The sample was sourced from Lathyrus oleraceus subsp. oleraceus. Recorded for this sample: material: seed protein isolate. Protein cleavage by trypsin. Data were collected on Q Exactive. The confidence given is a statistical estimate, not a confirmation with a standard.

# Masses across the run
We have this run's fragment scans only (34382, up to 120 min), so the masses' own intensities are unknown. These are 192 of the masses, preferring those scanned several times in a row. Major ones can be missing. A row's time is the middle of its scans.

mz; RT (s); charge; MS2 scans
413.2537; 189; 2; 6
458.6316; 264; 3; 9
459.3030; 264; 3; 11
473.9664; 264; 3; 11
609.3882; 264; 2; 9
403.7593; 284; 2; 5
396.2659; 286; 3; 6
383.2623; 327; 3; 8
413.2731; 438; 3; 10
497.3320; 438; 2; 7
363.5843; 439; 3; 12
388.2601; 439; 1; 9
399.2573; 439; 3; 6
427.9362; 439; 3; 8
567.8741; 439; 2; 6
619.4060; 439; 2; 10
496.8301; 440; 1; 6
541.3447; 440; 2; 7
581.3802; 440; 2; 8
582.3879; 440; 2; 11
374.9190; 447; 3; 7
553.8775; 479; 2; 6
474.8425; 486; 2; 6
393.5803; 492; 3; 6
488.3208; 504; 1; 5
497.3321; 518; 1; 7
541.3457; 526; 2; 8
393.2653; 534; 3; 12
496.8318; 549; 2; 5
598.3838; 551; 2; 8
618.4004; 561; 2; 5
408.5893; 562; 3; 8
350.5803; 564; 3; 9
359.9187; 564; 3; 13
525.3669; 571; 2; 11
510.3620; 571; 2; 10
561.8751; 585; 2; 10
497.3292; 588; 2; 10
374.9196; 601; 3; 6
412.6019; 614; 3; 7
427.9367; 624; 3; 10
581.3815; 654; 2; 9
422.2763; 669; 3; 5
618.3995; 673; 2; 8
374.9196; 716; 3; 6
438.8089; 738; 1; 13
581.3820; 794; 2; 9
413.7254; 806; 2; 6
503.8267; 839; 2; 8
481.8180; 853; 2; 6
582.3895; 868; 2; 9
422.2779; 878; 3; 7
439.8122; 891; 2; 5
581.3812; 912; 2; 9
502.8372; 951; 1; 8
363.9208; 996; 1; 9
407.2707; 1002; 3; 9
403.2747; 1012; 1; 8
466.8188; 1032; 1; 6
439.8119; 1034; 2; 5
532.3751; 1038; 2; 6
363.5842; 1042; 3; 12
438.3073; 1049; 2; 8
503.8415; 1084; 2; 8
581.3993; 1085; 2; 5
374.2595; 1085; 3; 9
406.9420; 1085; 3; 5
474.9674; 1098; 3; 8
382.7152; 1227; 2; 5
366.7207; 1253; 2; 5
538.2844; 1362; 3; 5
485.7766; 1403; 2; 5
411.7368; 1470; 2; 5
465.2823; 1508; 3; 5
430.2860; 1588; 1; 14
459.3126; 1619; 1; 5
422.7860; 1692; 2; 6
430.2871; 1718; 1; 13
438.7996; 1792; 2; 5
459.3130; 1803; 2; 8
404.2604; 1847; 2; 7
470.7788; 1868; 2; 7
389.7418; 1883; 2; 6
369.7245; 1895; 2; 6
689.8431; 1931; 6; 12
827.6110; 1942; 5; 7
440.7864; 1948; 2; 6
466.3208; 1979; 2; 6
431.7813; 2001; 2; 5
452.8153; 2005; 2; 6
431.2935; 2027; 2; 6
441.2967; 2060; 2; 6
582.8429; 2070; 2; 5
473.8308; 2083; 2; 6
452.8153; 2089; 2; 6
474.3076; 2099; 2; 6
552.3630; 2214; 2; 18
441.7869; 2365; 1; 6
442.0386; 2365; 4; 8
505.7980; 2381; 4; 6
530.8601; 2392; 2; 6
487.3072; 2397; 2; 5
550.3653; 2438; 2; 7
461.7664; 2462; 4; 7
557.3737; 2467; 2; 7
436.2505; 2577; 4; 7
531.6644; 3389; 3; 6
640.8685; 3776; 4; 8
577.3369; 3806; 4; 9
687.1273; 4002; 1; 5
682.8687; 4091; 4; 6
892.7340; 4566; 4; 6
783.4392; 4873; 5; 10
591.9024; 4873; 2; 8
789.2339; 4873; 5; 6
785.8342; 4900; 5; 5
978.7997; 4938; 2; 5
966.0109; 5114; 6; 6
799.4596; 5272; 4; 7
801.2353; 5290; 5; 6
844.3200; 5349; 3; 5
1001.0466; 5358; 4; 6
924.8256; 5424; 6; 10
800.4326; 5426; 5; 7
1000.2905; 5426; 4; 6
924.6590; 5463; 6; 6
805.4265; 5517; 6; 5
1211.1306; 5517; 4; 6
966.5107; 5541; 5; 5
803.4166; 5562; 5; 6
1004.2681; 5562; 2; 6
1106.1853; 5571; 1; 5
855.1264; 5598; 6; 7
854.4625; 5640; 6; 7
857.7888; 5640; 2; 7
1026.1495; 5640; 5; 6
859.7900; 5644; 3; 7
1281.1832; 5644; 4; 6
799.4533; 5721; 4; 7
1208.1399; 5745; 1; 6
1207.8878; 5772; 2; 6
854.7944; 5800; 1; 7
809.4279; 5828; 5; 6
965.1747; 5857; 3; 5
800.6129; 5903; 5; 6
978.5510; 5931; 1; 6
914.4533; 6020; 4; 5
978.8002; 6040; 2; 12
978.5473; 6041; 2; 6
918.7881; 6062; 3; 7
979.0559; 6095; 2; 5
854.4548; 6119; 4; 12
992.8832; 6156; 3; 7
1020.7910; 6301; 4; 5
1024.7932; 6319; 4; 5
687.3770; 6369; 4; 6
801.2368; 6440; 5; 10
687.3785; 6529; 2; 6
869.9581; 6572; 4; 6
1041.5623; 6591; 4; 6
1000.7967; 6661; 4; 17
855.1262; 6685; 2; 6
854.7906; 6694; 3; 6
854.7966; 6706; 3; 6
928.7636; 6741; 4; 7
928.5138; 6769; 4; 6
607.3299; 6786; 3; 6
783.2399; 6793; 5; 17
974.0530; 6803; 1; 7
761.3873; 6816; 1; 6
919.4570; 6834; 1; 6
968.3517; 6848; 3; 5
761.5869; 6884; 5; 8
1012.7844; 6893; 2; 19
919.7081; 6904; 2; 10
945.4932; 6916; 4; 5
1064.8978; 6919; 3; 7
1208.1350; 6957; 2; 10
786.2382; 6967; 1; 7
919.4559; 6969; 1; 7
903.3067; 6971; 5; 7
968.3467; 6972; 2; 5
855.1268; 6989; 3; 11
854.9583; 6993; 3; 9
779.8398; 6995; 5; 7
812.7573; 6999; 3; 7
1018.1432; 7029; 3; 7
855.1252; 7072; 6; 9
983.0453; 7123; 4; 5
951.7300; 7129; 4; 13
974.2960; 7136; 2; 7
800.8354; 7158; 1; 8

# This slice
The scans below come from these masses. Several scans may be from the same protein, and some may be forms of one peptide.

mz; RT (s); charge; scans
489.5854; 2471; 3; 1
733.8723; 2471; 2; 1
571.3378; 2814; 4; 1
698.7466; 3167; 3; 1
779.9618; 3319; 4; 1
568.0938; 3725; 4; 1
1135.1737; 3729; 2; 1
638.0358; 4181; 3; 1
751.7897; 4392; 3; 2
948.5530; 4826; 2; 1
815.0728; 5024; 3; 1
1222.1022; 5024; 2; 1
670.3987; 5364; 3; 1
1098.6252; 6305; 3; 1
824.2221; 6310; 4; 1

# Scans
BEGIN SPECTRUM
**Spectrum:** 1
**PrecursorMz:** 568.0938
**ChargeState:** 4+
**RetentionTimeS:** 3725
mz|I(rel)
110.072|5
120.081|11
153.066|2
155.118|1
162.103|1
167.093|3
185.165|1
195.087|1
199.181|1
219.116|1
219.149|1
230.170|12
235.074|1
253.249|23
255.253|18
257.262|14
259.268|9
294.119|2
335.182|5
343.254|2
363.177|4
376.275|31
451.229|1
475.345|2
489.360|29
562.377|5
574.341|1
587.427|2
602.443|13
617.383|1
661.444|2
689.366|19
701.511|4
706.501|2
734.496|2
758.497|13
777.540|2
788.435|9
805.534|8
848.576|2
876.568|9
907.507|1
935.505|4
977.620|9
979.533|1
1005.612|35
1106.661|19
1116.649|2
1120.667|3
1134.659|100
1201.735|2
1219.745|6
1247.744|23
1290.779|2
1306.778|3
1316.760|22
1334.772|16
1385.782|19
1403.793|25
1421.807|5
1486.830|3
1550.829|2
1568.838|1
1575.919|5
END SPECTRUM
Proposed sequence: (tmt)-K(tmt)FAAEEISSM(ox)VLIK(tmt)
Chance of being right: 0.99
Source protein: Heat shock protein hsp70 (hsp70, Q40980)
Fragment assignments:
- y1, 376.275
- y2, 489.360
- y3, 602.443
- y4, 701.511
- b1, 587.427
- b2, 734.496
- b3, 805.534
- b4, 876.568
- b5, 1005.612
- b6, 1134.659
- b7, 1247.744
- b8, 1334.772
- b9, 1421.807
- b10, 1568.838
- b6-H2O, 1116.649
- b8-H2O, 1316.760
- b9-H2O, 1403.793
- b10-H2O, 1550.829
- a2, 706.501
- a3, 777.540
- a4, 848.576
- a5, 977.620
- a6, 1106.661
- a7, 1219.745
- a8, 1306.778
- internal SM(ox), 235.074
- imm F, 120.081
- cleaved tag, 230.170
Likely also present: (tmt)-LSSGDVFVIPAGHPVSVK(tmt), charge 4, m/z 567.59; its peaks: y2 475.345, y3 562.377, b4 574.341, y4 661.444, b5 689.366, y5 758.497, b6 788.435, b7 935.505, y9 1120.667

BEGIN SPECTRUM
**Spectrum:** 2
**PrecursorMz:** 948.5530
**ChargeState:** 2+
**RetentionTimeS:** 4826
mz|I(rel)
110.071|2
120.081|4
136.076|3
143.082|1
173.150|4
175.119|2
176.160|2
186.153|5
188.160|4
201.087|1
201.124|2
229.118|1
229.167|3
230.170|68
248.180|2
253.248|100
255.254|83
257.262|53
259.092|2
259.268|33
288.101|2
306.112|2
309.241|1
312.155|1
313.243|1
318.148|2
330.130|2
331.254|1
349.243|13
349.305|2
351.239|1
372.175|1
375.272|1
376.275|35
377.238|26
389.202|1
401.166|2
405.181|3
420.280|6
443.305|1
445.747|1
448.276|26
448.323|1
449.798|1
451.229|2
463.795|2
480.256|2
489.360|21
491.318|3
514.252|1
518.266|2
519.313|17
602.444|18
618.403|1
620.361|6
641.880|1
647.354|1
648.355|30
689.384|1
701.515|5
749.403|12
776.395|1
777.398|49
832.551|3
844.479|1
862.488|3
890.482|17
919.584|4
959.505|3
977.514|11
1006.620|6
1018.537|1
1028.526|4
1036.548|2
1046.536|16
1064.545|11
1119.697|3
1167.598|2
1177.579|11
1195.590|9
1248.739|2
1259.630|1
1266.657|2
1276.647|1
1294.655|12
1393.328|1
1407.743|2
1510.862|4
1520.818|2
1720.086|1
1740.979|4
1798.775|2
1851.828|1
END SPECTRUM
Compared with scan 1, the neutral mass is about 373.25 Da lighter. Shared peaks include scan 1's y1, y2, y3 and y4. Moved by the same mass: scan 1's b10 to 1195.590 (b9 here).
Proposed sequence: (tmt)-FAAEEISSMVLIK(tmt)
Chance of being right: 0.99
Source protein: Heat shock protein hsp70 (hsp70, Q40980)
Fragment assignments:
- y1, 376.275
- y2, 489.360
- y3, 602.444
- y4, 701.515
- y5, 832.551
- y6, 919.584
- y7, 1006.620
- y8, 1119.697
- y9, 1248.739
- b1, 377.238
- b2, 448.276
- b3, 519.313
- b4, 648.355
- b5, 777.398
- b6, 890.482
- b7, 977.514
- b8, 1064.545
- b9, 1195.590
- b10, 1294.655
- b11, 1407.743
- b12, 1520.818
- b7-H2O, 959.505
- b8-H2O, 1046.536
- b9-H2O, 1177.579
- b10-H2O, 1276.647
- a1, 349.243
- a2, 420.280
- a3, 491.318
- a4, 620.361
- a5, 749.403
- a6, 862.488
- a8, 1036.548
- a9, 1167.598
- a10, 1266.657
- internal AA, 143.082
- internal AE, 201.087
- internal IS, 201.124
- internal EE, 259.092
- internal SSM-H2O, 288.101
- internal SSM, 306.112
- internal SMV, 318.148
- internal AEE, 330.130
- internal EEI, 372.175
- internal AAEE, 401.166
- internal SSMV, 405.181
- imm F, 120.081
- cleaved tag, 230.170

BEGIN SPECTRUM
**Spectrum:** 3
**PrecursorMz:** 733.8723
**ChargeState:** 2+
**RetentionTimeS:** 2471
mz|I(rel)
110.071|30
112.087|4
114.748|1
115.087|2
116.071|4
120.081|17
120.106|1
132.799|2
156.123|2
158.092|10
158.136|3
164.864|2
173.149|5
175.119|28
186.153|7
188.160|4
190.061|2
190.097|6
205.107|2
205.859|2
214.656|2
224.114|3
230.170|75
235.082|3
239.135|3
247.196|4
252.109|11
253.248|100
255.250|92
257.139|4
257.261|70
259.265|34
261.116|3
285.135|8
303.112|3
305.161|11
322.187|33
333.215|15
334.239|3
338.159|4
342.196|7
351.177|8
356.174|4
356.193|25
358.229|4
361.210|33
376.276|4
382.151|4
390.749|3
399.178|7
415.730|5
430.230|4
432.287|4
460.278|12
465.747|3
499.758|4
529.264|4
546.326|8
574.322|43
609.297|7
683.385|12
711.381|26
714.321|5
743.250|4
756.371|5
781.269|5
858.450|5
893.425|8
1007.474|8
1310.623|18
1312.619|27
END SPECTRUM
Proposed sequence: (tmt)-MVNHFASEFR
Chance of being right: 0.99
Source protein: Heat shock protein hsp70 (hsp70, Q40980)
Fragment assignments:
- y1, 175.119
- y2, 322.187
- y5, 609.297
- y6, 756.371
- y7, 893.425
- y8, 1007.474
- b1, 361.210
- b2, 460.278
- b3, 574.322
- b4, 711.381
- b5, 858.450
- y1-NH3, 158.092
- y2-NH3, 305.161
- b7-H2O^2, 499.758
- a1, 333.215
- a2, 432.287
- a3, 546.326
- a4, 683.385
- internal VNH, 351.177
- internal HFA, 356.174
- internal NHF, 399.178
- imm H, 110.071
- imm R-NH3, 112.087
- imm F, 120.081
- cleaved tag, 230.170

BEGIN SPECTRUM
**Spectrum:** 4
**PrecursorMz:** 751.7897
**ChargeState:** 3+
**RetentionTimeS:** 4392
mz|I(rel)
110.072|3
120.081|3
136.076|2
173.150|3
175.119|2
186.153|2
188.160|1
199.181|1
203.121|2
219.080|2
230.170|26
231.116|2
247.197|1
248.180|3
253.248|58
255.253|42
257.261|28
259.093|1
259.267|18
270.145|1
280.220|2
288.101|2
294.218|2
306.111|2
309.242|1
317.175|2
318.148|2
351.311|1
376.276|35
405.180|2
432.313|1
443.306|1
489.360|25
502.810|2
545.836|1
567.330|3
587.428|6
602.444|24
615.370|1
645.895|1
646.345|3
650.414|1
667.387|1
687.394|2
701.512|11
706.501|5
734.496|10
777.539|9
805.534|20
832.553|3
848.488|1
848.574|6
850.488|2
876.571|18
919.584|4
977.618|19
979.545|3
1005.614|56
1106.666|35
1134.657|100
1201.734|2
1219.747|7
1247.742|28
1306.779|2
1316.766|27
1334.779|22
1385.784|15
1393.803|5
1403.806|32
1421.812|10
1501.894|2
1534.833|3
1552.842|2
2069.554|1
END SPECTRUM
Against scan 1, the neutral mass is about 16.00 Da lighter. Recurring here: that scan's b6, b7, b8, b9, y1, y2, y3 and y4. Shifted by that mass: scan 1's b10 to 1552.842.
Proposed sequence: (tmt)-K(tmt)FAAEEISSMVLIK(tmt)
Chance of being right: 0.99
Source protein: Heat shock protein hsp70 (hsp70, Q40980)
Fragment assignments:
- y1, 376.276
- y2, 489.360
- y3, 602.444
- y4, 701.512
- y5, 832.553
- y6, 919.584
- b1, 587.428
- b1^2, 294.218
- b2, 734.496
- b3, 805.534
- b4, 876.571
- b5, 1005.614
- b6, 1134.657
- b7, 1247.742
- b8, 1334.779
- b9, 1421.812
- b10, 1552.842
- b7-H2O^2, 615.370
- b8-H2O, 1316.766
- b9-H2O, 1403.806
- b10-H2O, 1534.833
- a2, 706.501
- a3, 777.539
- a4, 848.574
- a5, 977.618
- a6, 1106.666
- a7, 1219.747
- a8, 1306.779
- a9, 1393.803
- internal MV-CO, 203.121
- internal SM, 219.080
- internal MV, 231.116
- internal EE, 259.093
- internal SSM-H2O, 288.101
- internal SSM, 306.111
- internal SMV, 318.148
- internal SSMV, 405.180
- imm F, 120.081
- cleaved tag, 230.170

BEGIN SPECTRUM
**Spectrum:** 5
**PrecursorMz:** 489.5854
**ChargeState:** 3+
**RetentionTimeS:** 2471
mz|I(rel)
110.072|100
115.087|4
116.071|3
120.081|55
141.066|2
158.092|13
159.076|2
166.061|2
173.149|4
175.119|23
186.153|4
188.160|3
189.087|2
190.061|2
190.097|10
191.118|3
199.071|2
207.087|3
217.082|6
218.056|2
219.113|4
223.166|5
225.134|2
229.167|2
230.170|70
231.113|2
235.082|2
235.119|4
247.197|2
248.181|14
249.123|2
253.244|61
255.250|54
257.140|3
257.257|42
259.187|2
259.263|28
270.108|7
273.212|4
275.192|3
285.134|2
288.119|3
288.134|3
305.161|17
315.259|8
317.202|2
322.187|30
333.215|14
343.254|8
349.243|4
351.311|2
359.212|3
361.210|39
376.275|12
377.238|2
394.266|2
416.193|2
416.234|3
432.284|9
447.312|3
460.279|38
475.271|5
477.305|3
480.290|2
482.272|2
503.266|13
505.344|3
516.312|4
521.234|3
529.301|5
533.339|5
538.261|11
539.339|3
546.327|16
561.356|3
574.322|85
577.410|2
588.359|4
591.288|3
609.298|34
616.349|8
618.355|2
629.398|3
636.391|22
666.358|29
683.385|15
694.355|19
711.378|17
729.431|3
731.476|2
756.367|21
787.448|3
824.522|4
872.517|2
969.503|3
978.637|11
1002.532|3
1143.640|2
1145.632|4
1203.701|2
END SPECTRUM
Same neutral mass as scan 3, at another charge and at about the same time. Shared peaks include that scan's b1, b2, b3, b4, y1, y2, y5 and y6.
Proposed sequence: (tmt)-MVNHFASEFR
Chance of being right: 0.99
Source protein: Heat shock protein hsp70 (hsp70, Q40980)
Fragment assignments:
- y1, 175.119
- y2, 322.187
- y4, 538.261
- y5, 609.298
- y6, 756.367
- b1, 361.210
- b2, 460.279
- b3, 574.322
- b4, 711.378
- y1-NH3, 158.092
- y2-NH3, 305.161
- y4-NH3, 521.234
- y5-H2O, 591.288
- b4-NH3, 694.355
- a1, 333.215
- a2, 432.284
- a3, 546.327
- a4, 683.385
- internal AS-H2O, 141.066
- internal AS, 159.076
- internal SE-CO, 189.087
- internal FA-CO, 191.118
- internal SE-H2O, 199.071
- internal SE, 217.082
- internal FA, 219.113
- internal HF-CO, 257.140
- internal ASE-H2O, 270.108
- internal HF, 285.134
- internal ASE, 288.119
- imm H, 110.072
- imm F, 120.081
- cleaved tag, 230.170

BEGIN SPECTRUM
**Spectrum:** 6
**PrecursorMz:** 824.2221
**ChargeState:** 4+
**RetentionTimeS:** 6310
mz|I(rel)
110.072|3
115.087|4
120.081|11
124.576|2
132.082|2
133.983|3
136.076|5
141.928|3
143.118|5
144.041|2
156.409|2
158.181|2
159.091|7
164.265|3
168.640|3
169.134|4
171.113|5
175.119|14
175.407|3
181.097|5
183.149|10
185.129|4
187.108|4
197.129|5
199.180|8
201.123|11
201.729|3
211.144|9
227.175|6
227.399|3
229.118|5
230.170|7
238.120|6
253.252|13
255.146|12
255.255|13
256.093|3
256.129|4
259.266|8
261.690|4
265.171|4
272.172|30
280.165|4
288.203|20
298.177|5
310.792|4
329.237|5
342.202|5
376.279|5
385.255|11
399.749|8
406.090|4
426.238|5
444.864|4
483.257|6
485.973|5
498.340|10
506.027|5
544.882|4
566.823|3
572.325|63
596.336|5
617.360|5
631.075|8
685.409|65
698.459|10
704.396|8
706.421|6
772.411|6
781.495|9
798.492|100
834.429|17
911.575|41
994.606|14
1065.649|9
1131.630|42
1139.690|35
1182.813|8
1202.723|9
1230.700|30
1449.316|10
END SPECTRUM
Proposed sequence: (tmt)-VQDLLLLDVTPLSQGLETAGGVM(ox)TVLIPR
Chance of being right: 0.90
Source protein: a variant or close relative of Heat shock protein hsp70 (hsp70, Q40980)
Fragment assignments:
- y1, 175.119
- y2, 272.172
- y3, 385.255
- y4, 498.340
- y6, 698.459
- y12, 1230.700
- b1, 329.237
- b3, 572.325
- b4, 685.409
- b5, 798.492
- b6, 911.575
- b8, 1139.690
- y2-NH3, 255.146
- y7-CH4SO, 781.495
- y10-CH4SO, 994.606
- y11-CH4SO, 1065.649
- internal GL-CO, 143.118
- internal GL, 171.113
- internal PL-CO, 183.149
- internal LL-CO, 199.180
- internal VT, 201.123
- internal PL, 211.144
- internal LL, 227.175
- internal DL, 229.118
- internal VTP-H2O, 280.165
- internal VTP, 298.177
- internal DLL, 342.202
- internal PLSQ, 426.238
- internal PLSQG, 483.257
- cleaved tag, 230.170

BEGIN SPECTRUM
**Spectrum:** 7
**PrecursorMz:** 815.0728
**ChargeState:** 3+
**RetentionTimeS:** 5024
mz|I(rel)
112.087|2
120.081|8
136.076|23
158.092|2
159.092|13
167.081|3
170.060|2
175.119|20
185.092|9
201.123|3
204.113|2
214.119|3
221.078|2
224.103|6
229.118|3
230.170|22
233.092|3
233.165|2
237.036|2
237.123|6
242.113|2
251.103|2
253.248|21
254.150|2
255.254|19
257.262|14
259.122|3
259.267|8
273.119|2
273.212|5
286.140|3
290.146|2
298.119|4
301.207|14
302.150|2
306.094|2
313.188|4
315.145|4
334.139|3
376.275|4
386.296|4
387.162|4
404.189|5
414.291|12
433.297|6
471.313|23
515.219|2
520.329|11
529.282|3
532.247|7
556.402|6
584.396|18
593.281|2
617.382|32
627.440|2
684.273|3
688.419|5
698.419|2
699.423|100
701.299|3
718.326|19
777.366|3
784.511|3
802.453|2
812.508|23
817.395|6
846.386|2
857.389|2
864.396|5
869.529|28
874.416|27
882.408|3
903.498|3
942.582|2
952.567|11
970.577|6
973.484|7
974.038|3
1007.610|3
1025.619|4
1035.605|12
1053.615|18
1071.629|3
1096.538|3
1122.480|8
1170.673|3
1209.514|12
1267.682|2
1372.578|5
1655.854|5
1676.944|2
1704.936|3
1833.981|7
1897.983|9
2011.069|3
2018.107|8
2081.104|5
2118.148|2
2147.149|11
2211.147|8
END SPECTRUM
Proposed sequence: [+229.1629]-AIGIDLGTTYSC[+45.9877]VGVWQNDR
Chance of being right: 0.90
Source protein: Heat shock protein hsp70 (hsp70, Q40980)
Fragment assignments:
- y1, 175.119
- y2, 290.146
- y3, 404.189
- y4, 532.247
- y5, 718.326
- y6, 817.395
- y7, 874.416
- y8, 973.484
- y9, 1122.480
- y10, 1209.514
- y11, 1372.578
- b1, 301.207
- b2, 414.291
- b3, 471.313
- b4, 584.396
- b5, 699.423
- b6, 812.508
- b7, 869.529
- b8, 970.577
- b9, 1071.629
- y1-NH3, 158.092
- y2-NH3, 273.119
- y3-NH3, 387.162
- y4-NH3, 515.219
- y5-NH3, 701.299
- y7-NH3, 857.389
- b8-H2O, 952.567
- b9-H2O, 1053.615
- a1, 273.212
- a2, 386.296
- a4, 556.402
- a6, 784.511
- a8, 942.582
- internal ID-CO, 201.123
- internal ID, 229.118
- internal YS-H2O, 233.092
- internal SC[+45.9877], 237.036
- internal YS, 251.103
- internal GID, 286.140
- internal C[+45.9877]VG, 306.094
- internal WQ, 315.145
- imm R-NH3, 112.087
- imm Y, 136.076
- imm W, 159.092
- cleaved tag, 230.170
Likely also present: (tmt)-TM(ox)DTTSLTSDK(tmt)LELAEVFLAPSGK(tmt), charge 4, m/z 815.20; its peaks: y1 376.275, y2 433.297, y3 520.329, b3 593.281, y4 617.382, y5 688.419, b6 882.408, b8 1096.538, b11 1655.854, b13 1897.983, b14 2011.069, b16 2211.147

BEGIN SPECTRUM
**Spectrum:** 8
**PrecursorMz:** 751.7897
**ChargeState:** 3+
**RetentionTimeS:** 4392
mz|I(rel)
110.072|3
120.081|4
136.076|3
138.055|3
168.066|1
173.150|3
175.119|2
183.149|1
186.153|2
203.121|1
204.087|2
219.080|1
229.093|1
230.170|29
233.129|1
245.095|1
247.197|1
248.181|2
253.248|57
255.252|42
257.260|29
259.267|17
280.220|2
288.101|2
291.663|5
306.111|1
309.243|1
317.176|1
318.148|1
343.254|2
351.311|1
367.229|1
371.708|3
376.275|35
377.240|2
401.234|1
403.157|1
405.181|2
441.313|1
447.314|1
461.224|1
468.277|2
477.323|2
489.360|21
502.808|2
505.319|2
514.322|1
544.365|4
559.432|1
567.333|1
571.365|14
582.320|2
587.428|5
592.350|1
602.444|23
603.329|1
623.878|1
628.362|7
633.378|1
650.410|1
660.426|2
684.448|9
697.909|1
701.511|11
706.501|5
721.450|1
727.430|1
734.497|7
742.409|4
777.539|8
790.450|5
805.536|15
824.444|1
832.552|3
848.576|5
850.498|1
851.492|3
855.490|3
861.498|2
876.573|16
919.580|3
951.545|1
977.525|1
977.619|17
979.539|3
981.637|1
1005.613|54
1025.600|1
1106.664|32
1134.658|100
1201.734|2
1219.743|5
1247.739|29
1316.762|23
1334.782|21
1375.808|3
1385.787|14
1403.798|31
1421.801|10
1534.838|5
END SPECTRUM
The same precursor as scan 4 and at about the same time. The peaks in common include scan 4's b8, b9, y1, y2, y3, y4, y5 and y6.
Proposed sequence: (tmt)-K(tmt)FAAEEISSMVLIK(tmt)
Chance of being right: 0.99
Source protein: Heat shock protein hsp70 (hsp70, Q40980)
Fragment assignments:
- y1, 376.275
- y2, 489.360
- y3, 602.444
- y4, 701.511
- y5, 832.552
- y6, 919.580
- b1, 587.428
- b2, 734.497
- b3, 805.536
- b4, 876.573
- b5, 1005.613
- b6, 1134.658
- b7, 1247.739
- b8, 1334.782
- b9, 1421.801
- b8-H2O, 1316.762
- b9-H2O, 1403.798
- b10-H2O, 1534.838
- a1, 559.432
- a2, 706.501
- a3, 777.539
- a4, 848.576
- a5, 977.619
- a6, 1106.664
- a7, 1219.743
- internal SM, 219.080
- internal SSM-H2O, 288.101
- internal SSM, 306.111
- internal SMV, 318.148
- internal SSMV, 405.181
- imm F, 120.081
- cleaved tag, 230.170

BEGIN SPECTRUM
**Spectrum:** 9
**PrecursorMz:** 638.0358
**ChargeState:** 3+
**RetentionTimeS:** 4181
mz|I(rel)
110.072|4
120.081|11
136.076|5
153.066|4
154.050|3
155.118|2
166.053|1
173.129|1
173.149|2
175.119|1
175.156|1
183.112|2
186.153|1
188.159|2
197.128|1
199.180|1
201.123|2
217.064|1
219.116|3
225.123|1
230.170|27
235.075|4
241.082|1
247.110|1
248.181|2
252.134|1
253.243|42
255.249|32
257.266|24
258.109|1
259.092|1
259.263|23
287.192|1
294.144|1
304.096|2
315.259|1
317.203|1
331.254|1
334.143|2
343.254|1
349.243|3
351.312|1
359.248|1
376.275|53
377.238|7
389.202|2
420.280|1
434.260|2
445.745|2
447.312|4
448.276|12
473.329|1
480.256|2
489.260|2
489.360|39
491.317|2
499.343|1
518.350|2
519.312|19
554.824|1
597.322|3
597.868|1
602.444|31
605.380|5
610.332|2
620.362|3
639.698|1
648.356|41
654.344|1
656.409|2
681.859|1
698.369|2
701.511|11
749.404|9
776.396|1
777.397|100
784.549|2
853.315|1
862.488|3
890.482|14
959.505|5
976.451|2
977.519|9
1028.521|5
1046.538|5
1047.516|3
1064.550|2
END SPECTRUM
Relative to scan 2, this peptide measures about 15.99 Da heavier. Shared peaks include that scan's b5, b6, b7, b8, y1, y2, y3 and y4.
Proposed sequence: (tmt)-FAAEEISSM(ox)VLIK(tmt)
Chance of being right: 0.99
Source protein: Heat shock protein hsp70 (hsp70, Q40980)
Fragment assignments:
- y1, 376.275
- y2, 489.360
- y3, 602.444
- y4, 701.511
- b1, 377.238
- b2, 448.276
- b3, 519.312
- b4, 648.356
- b5, 777.397
- b6, 890.482
- b7, 977.519
- b8, 1064.550
- y1-NH3, 359.248
- y5-CH4SO, 784.549
- b7-H2O, 959.505
- b8-H2O, 1046.538
- a1, 349.243
- a2, 420.280
- a3, 491.317
- a4, 620.362
- a5, 749.404
- a6, 862.488
- internal IS-CO, 173.129
- internal IS-H2O, 183.112
- internal IS, 201.123
- internal SM(ox)-H2O, 217.064
- internal M(ox)V-CO, 219.116
- internal SM(ox), 235.075
- internal EE-H2O, 241.082
- internal M(ox)V, 247.110
- internal EE, 259.092
- internal SM(ox)V, 334.143
- imm F, 120.081
- cleaved tag, 230.170

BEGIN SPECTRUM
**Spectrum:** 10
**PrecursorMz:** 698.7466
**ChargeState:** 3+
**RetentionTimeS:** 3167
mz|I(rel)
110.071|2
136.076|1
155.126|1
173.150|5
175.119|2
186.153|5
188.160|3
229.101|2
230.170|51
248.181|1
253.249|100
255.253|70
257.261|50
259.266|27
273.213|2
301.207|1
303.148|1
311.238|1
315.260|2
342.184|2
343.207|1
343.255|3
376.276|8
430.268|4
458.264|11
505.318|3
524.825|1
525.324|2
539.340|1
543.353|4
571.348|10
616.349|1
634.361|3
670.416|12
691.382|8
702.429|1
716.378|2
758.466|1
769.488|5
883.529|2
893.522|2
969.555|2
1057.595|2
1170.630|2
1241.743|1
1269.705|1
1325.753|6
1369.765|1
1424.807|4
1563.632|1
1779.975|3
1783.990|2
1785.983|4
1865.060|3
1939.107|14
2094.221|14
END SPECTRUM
Proposed sequence: (tmt)-PMIVVNYK(tmt)GEEK(tmt)
Chance of being right: 0.99
Source protein: Heat shock protein hsp70 (hsp70, Q40980)
Fragment assignments:
- y1, 376.276
- y2, 505.318
- y3, 634.361
- y4, 691.382
- y5^2, 524.825
- y7, 1325.753
- y8, 1424.807
- b2, 458.264
- b3, 571.348
- b4, 670.416
- b5, 769.488
- b6, 883.529
- b8^2, 702.429
- y3-H2O, 616.349
- a2, 430.268
- a3, 543.353
- p, 2094.221
- imm Y, 136.076
- cleaved tag, 230.170

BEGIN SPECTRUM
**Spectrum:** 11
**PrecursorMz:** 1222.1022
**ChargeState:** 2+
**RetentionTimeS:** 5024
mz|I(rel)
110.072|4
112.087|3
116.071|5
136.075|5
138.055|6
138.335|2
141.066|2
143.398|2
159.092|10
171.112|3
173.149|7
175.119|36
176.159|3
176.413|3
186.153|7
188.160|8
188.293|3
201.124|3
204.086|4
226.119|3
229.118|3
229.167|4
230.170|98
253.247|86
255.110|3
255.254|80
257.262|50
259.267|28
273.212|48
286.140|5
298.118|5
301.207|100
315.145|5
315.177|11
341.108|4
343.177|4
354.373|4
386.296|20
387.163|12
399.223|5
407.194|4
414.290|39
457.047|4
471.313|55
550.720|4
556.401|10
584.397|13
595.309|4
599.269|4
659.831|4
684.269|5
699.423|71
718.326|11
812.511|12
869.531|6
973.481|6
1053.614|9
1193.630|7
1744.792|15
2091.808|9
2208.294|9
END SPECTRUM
The same neutral mass as scan 7, at another charge and at about the same time. Shared peaks include scan 7's b3, b4, b5, b6, b7, y1, y5 and y8.
Proposed sequence: [+229.1629]-AIGIDLGTTYSC[+45.9877]VGVWQNDR
Chance of being right: 0.90
Source protein: Heat shock protein hsp70 (hsp70, Q40980)
Fragment assignments:
- y1, 175.119
- y5, 718.326
- y8, 973.481
- y15, 1744.792
- b1, 301.207
- b2, 414.290
- b3, 471.313
- b4, 584.397
- b5, 699.423
- b6, 812.511
- b7, 869.531
- y3-NH3, 387.163
- b9-H2O, 1053.614
- a1, 273.212
- a2, 386.296
- a4, 556.401
- internal IG, 171.112
- internal ID-CO, 201.124
- internal ID, 229.118
- internal GID, 286.140
- internal WQ, 315.145
- internal GVW, 343.177
- internal IGID, 399.223
- imm R-NH3, 112.087
- imm Y, 136.075
- imm W, 159.092
- cleaved tag, 230.170

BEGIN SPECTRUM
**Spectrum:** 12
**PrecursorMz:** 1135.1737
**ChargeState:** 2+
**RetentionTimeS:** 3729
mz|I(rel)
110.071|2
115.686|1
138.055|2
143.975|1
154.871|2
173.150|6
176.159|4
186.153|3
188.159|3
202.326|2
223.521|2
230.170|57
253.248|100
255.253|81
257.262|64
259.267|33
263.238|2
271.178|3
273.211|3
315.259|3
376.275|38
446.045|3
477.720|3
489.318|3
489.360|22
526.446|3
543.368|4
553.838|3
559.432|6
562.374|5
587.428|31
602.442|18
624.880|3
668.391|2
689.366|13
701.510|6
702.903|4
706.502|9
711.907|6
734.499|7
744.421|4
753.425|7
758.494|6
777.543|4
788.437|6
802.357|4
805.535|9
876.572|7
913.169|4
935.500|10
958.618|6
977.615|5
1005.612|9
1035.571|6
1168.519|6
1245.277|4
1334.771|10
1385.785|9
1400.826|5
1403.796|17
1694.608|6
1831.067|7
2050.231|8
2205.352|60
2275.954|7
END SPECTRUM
Same neutral mass as scan 1, in a different charge state and at about the same time. Recurring here: that scan's b3, b4, b5, b8, y1, y2, y3 and y4.
Proposed sequence: (tmt)-K(tmt)FAAEEISSM(ox)VLIK(tmt)
Chance of being right: 0.99
Source protein: Heat shock protein hsp70 (hsp70, Q40980)
Fragment assignments:
- y1, 376.275
- y2, 489.360
- y3, 602.442
- y4, 701.510
- b1, 587.428
- b2, 734.499
- b3, 805.535
- b4, 876.572
- b5, 1005.612
- b8, 1334.771
- y7-CH4SO, 958.618
- y11-CH4SO, 1400.826
- b9-H2O, 1403.796
- a1, 559.432
- a2, 706.502
- a3, 777.543
- a5, 977.615
- cleaved tag, 230.170
Likely also present: (tmt)-LSSGDVFVIPAGHPVSVK(tmt), charge 2, m/z 1134.16; its peaks: y3 562.374, b5 689.366, y5 758.494, b6 788.437, b7 935.500

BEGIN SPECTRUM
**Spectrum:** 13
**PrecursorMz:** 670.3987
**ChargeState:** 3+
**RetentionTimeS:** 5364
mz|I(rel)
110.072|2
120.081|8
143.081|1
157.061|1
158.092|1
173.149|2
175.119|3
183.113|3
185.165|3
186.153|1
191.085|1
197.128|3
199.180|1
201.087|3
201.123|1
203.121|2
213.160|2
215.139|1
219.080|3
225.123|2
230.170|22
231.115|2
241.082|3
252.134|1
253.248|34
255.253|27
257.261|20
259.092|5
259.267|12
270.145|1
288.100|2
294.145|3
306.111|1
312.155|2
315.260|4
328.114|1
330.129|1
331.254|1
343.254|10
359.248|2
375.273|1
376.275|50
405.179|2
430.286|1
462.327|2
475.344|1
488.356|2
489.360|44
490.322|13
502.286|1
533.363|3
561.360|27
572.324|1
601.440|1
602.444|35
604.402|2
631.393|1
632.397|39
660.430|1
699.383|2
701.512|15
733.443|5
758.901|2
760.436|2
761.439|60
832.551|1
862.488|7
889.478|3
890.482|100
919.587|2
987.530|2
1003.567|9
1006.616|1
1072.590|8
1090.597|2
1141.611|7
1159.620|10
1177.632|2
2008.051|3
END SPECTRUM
Compared with scan 2, the neutral mass is about 113.08 Da heavier. Shared peaks include scan 2's y1, y2, y3, y4, y5, y6 and y7. Moved by the same mass: that scan's b1 to 490.322 (b2 here), b2 to 561.360 (b3 here), b3 to 632.397 (b4 here), b4 to 761.439 (b5 here), b5 to 890.482 (b6 here).
Proposed sequence: (tmt)-LFAAEEISSMVLIK(tmt)
Chance of being right: 0.99
Source protein: a variant or close relative of Heat shock protein hsp70 (hsp70, Q40980)
Fragment assignments:
- y1, 376.275
- y2, 489.360
- y3, 602.444
- y4, 701.512
- y5, 832.551
- y6, 919.587
- y7, 1006.616
- y12^2, 760.436
- b1, 343.254
- b2, 490.322
- b3, 561.360
- b4, 632.397
- b5, 761.439
- b6, 890.482
- b7, 1003.567
- b8, 1090.597
- b9, 1177.632
- y1-NH3, 359.248
- b8-H2O, 1072.590
- b9-H2O, 1159.620
- a1, 315.260
- a2, 462.327
- a3, 533.363
- a4, 604.402
- a5, 733.443
- a6, 862.488
- internal AA, 143.081
- internal IS-H2O, 183.113
- internal VL-CO, 185.165
- internal SM-CO, 191.085
- internal AE, 201.087
- internal IS, 201.123
- internal MV-CO, 203.121
- internal VL, 213.160
- internal SM, 219.080
- internal MV, 231.115
- internal EE-H2O, 241.082
- internal EE, 259.092
- internal SSM-H2O, 288.100
- internal SSM, 306.111
- internal AEE, 330.129
- internal SSMV, 405.179
- imm F, 120.081
- cleaved tag, 230.170

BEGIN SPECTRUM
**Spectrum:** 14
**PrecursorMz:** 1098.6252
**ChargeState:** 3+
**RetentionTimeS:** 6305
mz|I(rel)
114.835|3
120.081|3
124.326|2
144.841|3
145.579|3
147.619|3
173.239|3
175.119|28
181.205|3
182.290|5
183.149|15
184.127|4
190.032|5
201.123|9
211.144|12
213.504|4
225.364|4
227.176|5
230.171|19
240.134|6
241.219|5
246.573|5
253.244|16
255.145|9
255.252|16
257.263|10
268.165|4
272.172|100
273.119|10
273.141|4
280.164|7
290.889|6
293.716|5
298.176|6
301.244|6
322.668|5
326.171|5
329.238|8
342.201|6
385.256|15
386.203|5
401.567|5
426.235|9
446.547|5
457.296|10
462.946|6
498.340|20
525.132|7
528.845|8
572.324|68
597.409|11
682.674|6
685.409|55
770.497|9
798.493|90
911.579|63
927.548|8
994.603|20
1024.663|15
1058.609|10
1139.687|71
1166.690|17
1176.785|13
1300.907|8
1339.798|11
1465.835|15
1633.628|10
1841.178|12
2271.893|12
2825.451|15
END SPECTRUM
Same neutral mass as scan 6, in a different charge state and at about the same time. Shared peaks include that scan's b4, b5, b6, b8, y1, y2, y3 and y4.
Proposed sequence: (tmt)-VQDLLLLDVTPLSQGLETAGGVM(ox)TVLIPR
Chance of being right: 0.99
Source protein: a variant or close relative of Heat shock protein hsp70 (hsp70, Q40980)
Fragment assignments:
- y1, 175.119
- y2, 272.172
- y3, 385.256
- y4, 498.340
- y5, 597.409
- y10, 1058.609
- b1, 329.238
- b2, 457.296
- b3, 572.324
- b4, 685.409
- b5, 798.493
- b6, 911.579
- b7, 1024.663
- b8, 1139.687
- b10, 1339.798
- y2-NH3, 255.145
- y10-CH4SO, 994.603
- y12-CH4SO, 1166.690
- y15-CH4SO, 1465.835
- a1, 301.244
- a5, 770.497
- internal PL-CO, 183.149
- internal VT, 201.123
- internal PL, 211.144
- internal LL, 227.176
- internal SQG, 273.119
- internal VTP-H2O, 280.164
- internal VTP, 298.176
- internal DLL, 342.201
- internal LSQG, 386.203
- internal PLSQ, 426.235
- cleaved tag, 230.171

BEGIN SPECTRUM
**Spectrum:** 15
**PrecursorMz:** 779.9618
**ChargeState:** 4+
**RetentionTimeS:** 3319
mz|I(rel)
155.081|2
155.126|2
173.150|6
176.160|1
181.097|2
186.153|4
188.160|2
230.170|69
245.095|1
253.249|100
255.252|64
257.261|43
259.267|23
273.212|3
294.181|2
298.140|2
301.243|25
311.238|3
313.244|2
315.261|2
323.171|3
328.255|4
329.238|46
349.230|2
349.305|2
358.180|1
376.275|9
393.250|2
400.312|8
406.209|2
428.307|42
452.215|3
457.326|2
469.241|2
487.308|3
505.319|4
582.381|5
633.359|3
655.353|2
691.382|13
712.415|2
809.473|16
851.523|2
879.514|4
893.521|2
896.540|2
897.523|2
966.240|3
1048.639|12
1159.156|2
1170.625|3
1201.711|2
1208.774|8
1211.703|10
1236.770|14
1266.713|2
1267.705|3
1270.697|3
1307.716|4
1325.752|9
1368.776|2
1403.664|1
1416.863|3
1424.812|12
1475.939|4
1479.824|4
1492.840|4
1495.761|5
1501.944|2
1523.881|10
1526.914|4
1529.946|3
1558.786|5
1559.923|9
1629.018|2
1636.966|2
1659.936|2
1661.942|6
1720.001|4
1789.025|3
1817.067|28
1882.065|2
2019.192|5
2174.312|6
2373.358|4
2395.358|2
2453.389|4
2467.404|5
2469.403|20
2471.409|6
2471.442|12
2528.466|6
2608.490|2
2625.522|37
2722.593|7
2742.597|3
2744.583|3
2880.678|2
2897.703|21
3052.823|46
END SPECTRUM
Compared with scan 10, this peptide measures about 1022.60 Da heavier. Recurring here: scan 10's y1, y2, y4, y7 and y8.
Proposed sequence: (tmt)-VVPGPAEK(tmt)PM(ox)IVVNYK(tmt)GEEK(tmt)
Chance of being right: 0.99
Source protein: Heat shock protein hsp70 (hsp70, Q40980)
Fragment assignments:
- y1, 376.275
- y2, 505.319
- y4, 691.382
- y5, 1048.639
- y6, 1211.703
- y7, 1325.752
- y8, 1424.812
- y9, 1523.881
- y10, 1636.966
- b1, 329.238
- b2, 428.307
- b4, 582.381
- b7, 879.514
- b8, 1236.770
- b13^2, 896.540
- y2-H2O, 487.308
- y11-CH4SO, 1720.001
- y12-CH4SO, 1817.067
- y13-CH4SO, 2174.312
- y16-CH4SO, 2471.442
- y17-CH4SO, 2528.466
- y18-CH4SO, 2625.522
- b10-CH4SO, 1416.863
- b11-CH4SO, 1529.946
- b12-CH4SO, 1629.018
- a1, 301.243
- a2, 400.312
- a7, 851.523
- a8, 1208.774
- internal PAE, 298.140
- internal PGPA, 323.171
- internal PM(ox)I, 358.180
- internal PGPAE, 452.215
- internal PGPAEK(tmt), 809.473
- cleaved tag, 230.170

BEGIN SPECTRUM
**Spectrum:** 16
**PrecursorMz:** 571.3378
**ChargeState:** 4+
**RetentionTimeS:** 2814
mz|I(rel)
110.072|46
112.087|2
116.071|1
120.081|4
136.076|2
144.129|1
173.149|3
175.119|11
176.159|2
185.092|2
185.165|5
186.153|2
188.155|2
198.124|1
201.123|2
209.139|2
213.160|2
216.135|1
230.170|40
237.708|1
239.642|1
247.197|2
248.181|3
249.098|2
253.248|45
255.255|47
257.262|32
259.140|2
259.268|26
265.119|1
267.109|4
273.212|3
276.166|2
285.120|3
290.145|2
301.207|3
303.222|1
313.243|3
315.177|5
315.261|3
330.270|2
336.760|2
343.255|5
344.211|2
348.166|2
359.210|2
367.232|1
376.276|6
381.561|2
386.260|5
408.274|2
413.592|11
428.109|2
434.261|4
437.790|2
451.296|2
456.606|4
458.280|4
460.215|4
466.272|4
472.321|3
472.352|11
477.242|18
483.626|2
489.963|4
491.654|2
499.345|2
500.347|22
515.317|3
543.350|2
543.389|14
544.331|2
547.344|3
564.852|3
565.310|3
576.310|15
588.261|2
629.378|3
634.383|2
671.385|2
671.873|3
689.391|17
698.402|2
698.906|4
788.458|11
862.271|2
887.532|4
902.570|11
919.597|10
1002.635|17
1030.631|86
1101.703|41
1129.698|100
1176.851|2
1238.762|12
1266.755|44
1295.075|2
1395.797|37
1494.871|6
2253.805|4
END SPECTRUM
Proposed sequence: (tmt)-IDK(tmt)SQVHEVVLVGGSTR
Chance of being right: 0.99
Source protein: Heat shock protein hsp70 (hsp70, Q40980)
Fragment assignments:
- y1, 175.119
- y2, 276.166
- y5, 477.242
- y6, 576.310
- y7, 689.391
- y8, 788.458
- y9, 887.532
- b1, 343.255
- b2, 458.280
- b3^2, 408.274
- b4, 902.570
- b5, 1030.631
- b6, 1129.698
- b7, 1266.755
- b8, 1395.797
- b8^2, 698.402
- b9, 1494.871
- y2-NH3, 259.140
- y5-NH3, 460.215
- y7-H2O, 671.385
- a1, 315.261
- a5, 1002.635
- a6, 1101.703
- a7, 1238.762
- internal VL-CO, 185.165
- internal VL, 213.160
- internal HE-H2O, 249.098
- internal HE, 267.109
- imm H, 110.072
- imm R-NH3, 112.087
- cleaved tag, 230.170

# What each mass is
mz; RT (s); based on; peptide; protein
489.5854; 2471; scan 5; (tmt)-MVNHFASEFR; hsp70
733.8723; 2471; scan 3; (tmt)-MVNHFASEFR; hsp70
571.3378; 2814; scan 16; (tmt)-IDK(tmt)SQVHEVVLVGGSTR; hsp70
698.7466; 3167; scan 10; (tmt)-PMIVVNYK(tmt)GEEK(tmt); hsp70
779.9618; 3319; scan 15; (tmt)-VVPGPAEK(tmt)PM(ox)IVVNYK(tmt)GEEK(tmt); hsp70
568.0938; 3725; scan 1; (tmt)-K(tmt)FAAEEISSM(ox)VLIK(tmt); hsp70
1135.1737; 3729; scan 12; (tmt)-K(tmt)FAAEEISSM(ox)VLIK(tmt); hsp70
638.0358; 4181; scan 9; (tmt)-FAAEEISSM(ox)VLIK(tmt); hsp70
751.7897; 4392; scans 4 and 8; (tmt)-K(tmt)FAAEEISSMVLIK(tmt); hsp70
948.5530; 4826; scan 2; (tmt)-FAAEEISSMVLIK(tmt); hsp70
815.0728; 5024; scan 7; [+229.1629]-AIGIDLGTTYSC[+45.9877]VGVWQNDR; hsp70
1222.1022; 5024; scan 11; [+229.1629]-AIGIDLGTTYSC[+45.9877]VGVWQNDR; hsp70
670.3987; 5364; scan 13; (tmt)-LFAAEEISSMVLIK(tmt); a variant or close relative of hsp70
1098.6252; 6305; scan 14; (tmt)-VQDLLLLDVTPLSQGLETAGGVM(ox)TVLIPR; a variant or close relative of hsp70
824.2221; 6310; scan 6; (tmt)-VQDLLLLDVTPLSQGLETAGGVM(ox)TVLIPR; a variant or close relative of hsp70

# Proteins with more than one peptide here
- Scans 1, 2, 3, 4, 5, 6, 7, 8, 9, 10, 11, 12, 13, 14, 15 and 16: 9 peptides of Heat shock protein hsp70 (hsp70, Q40980) or of its close relatives.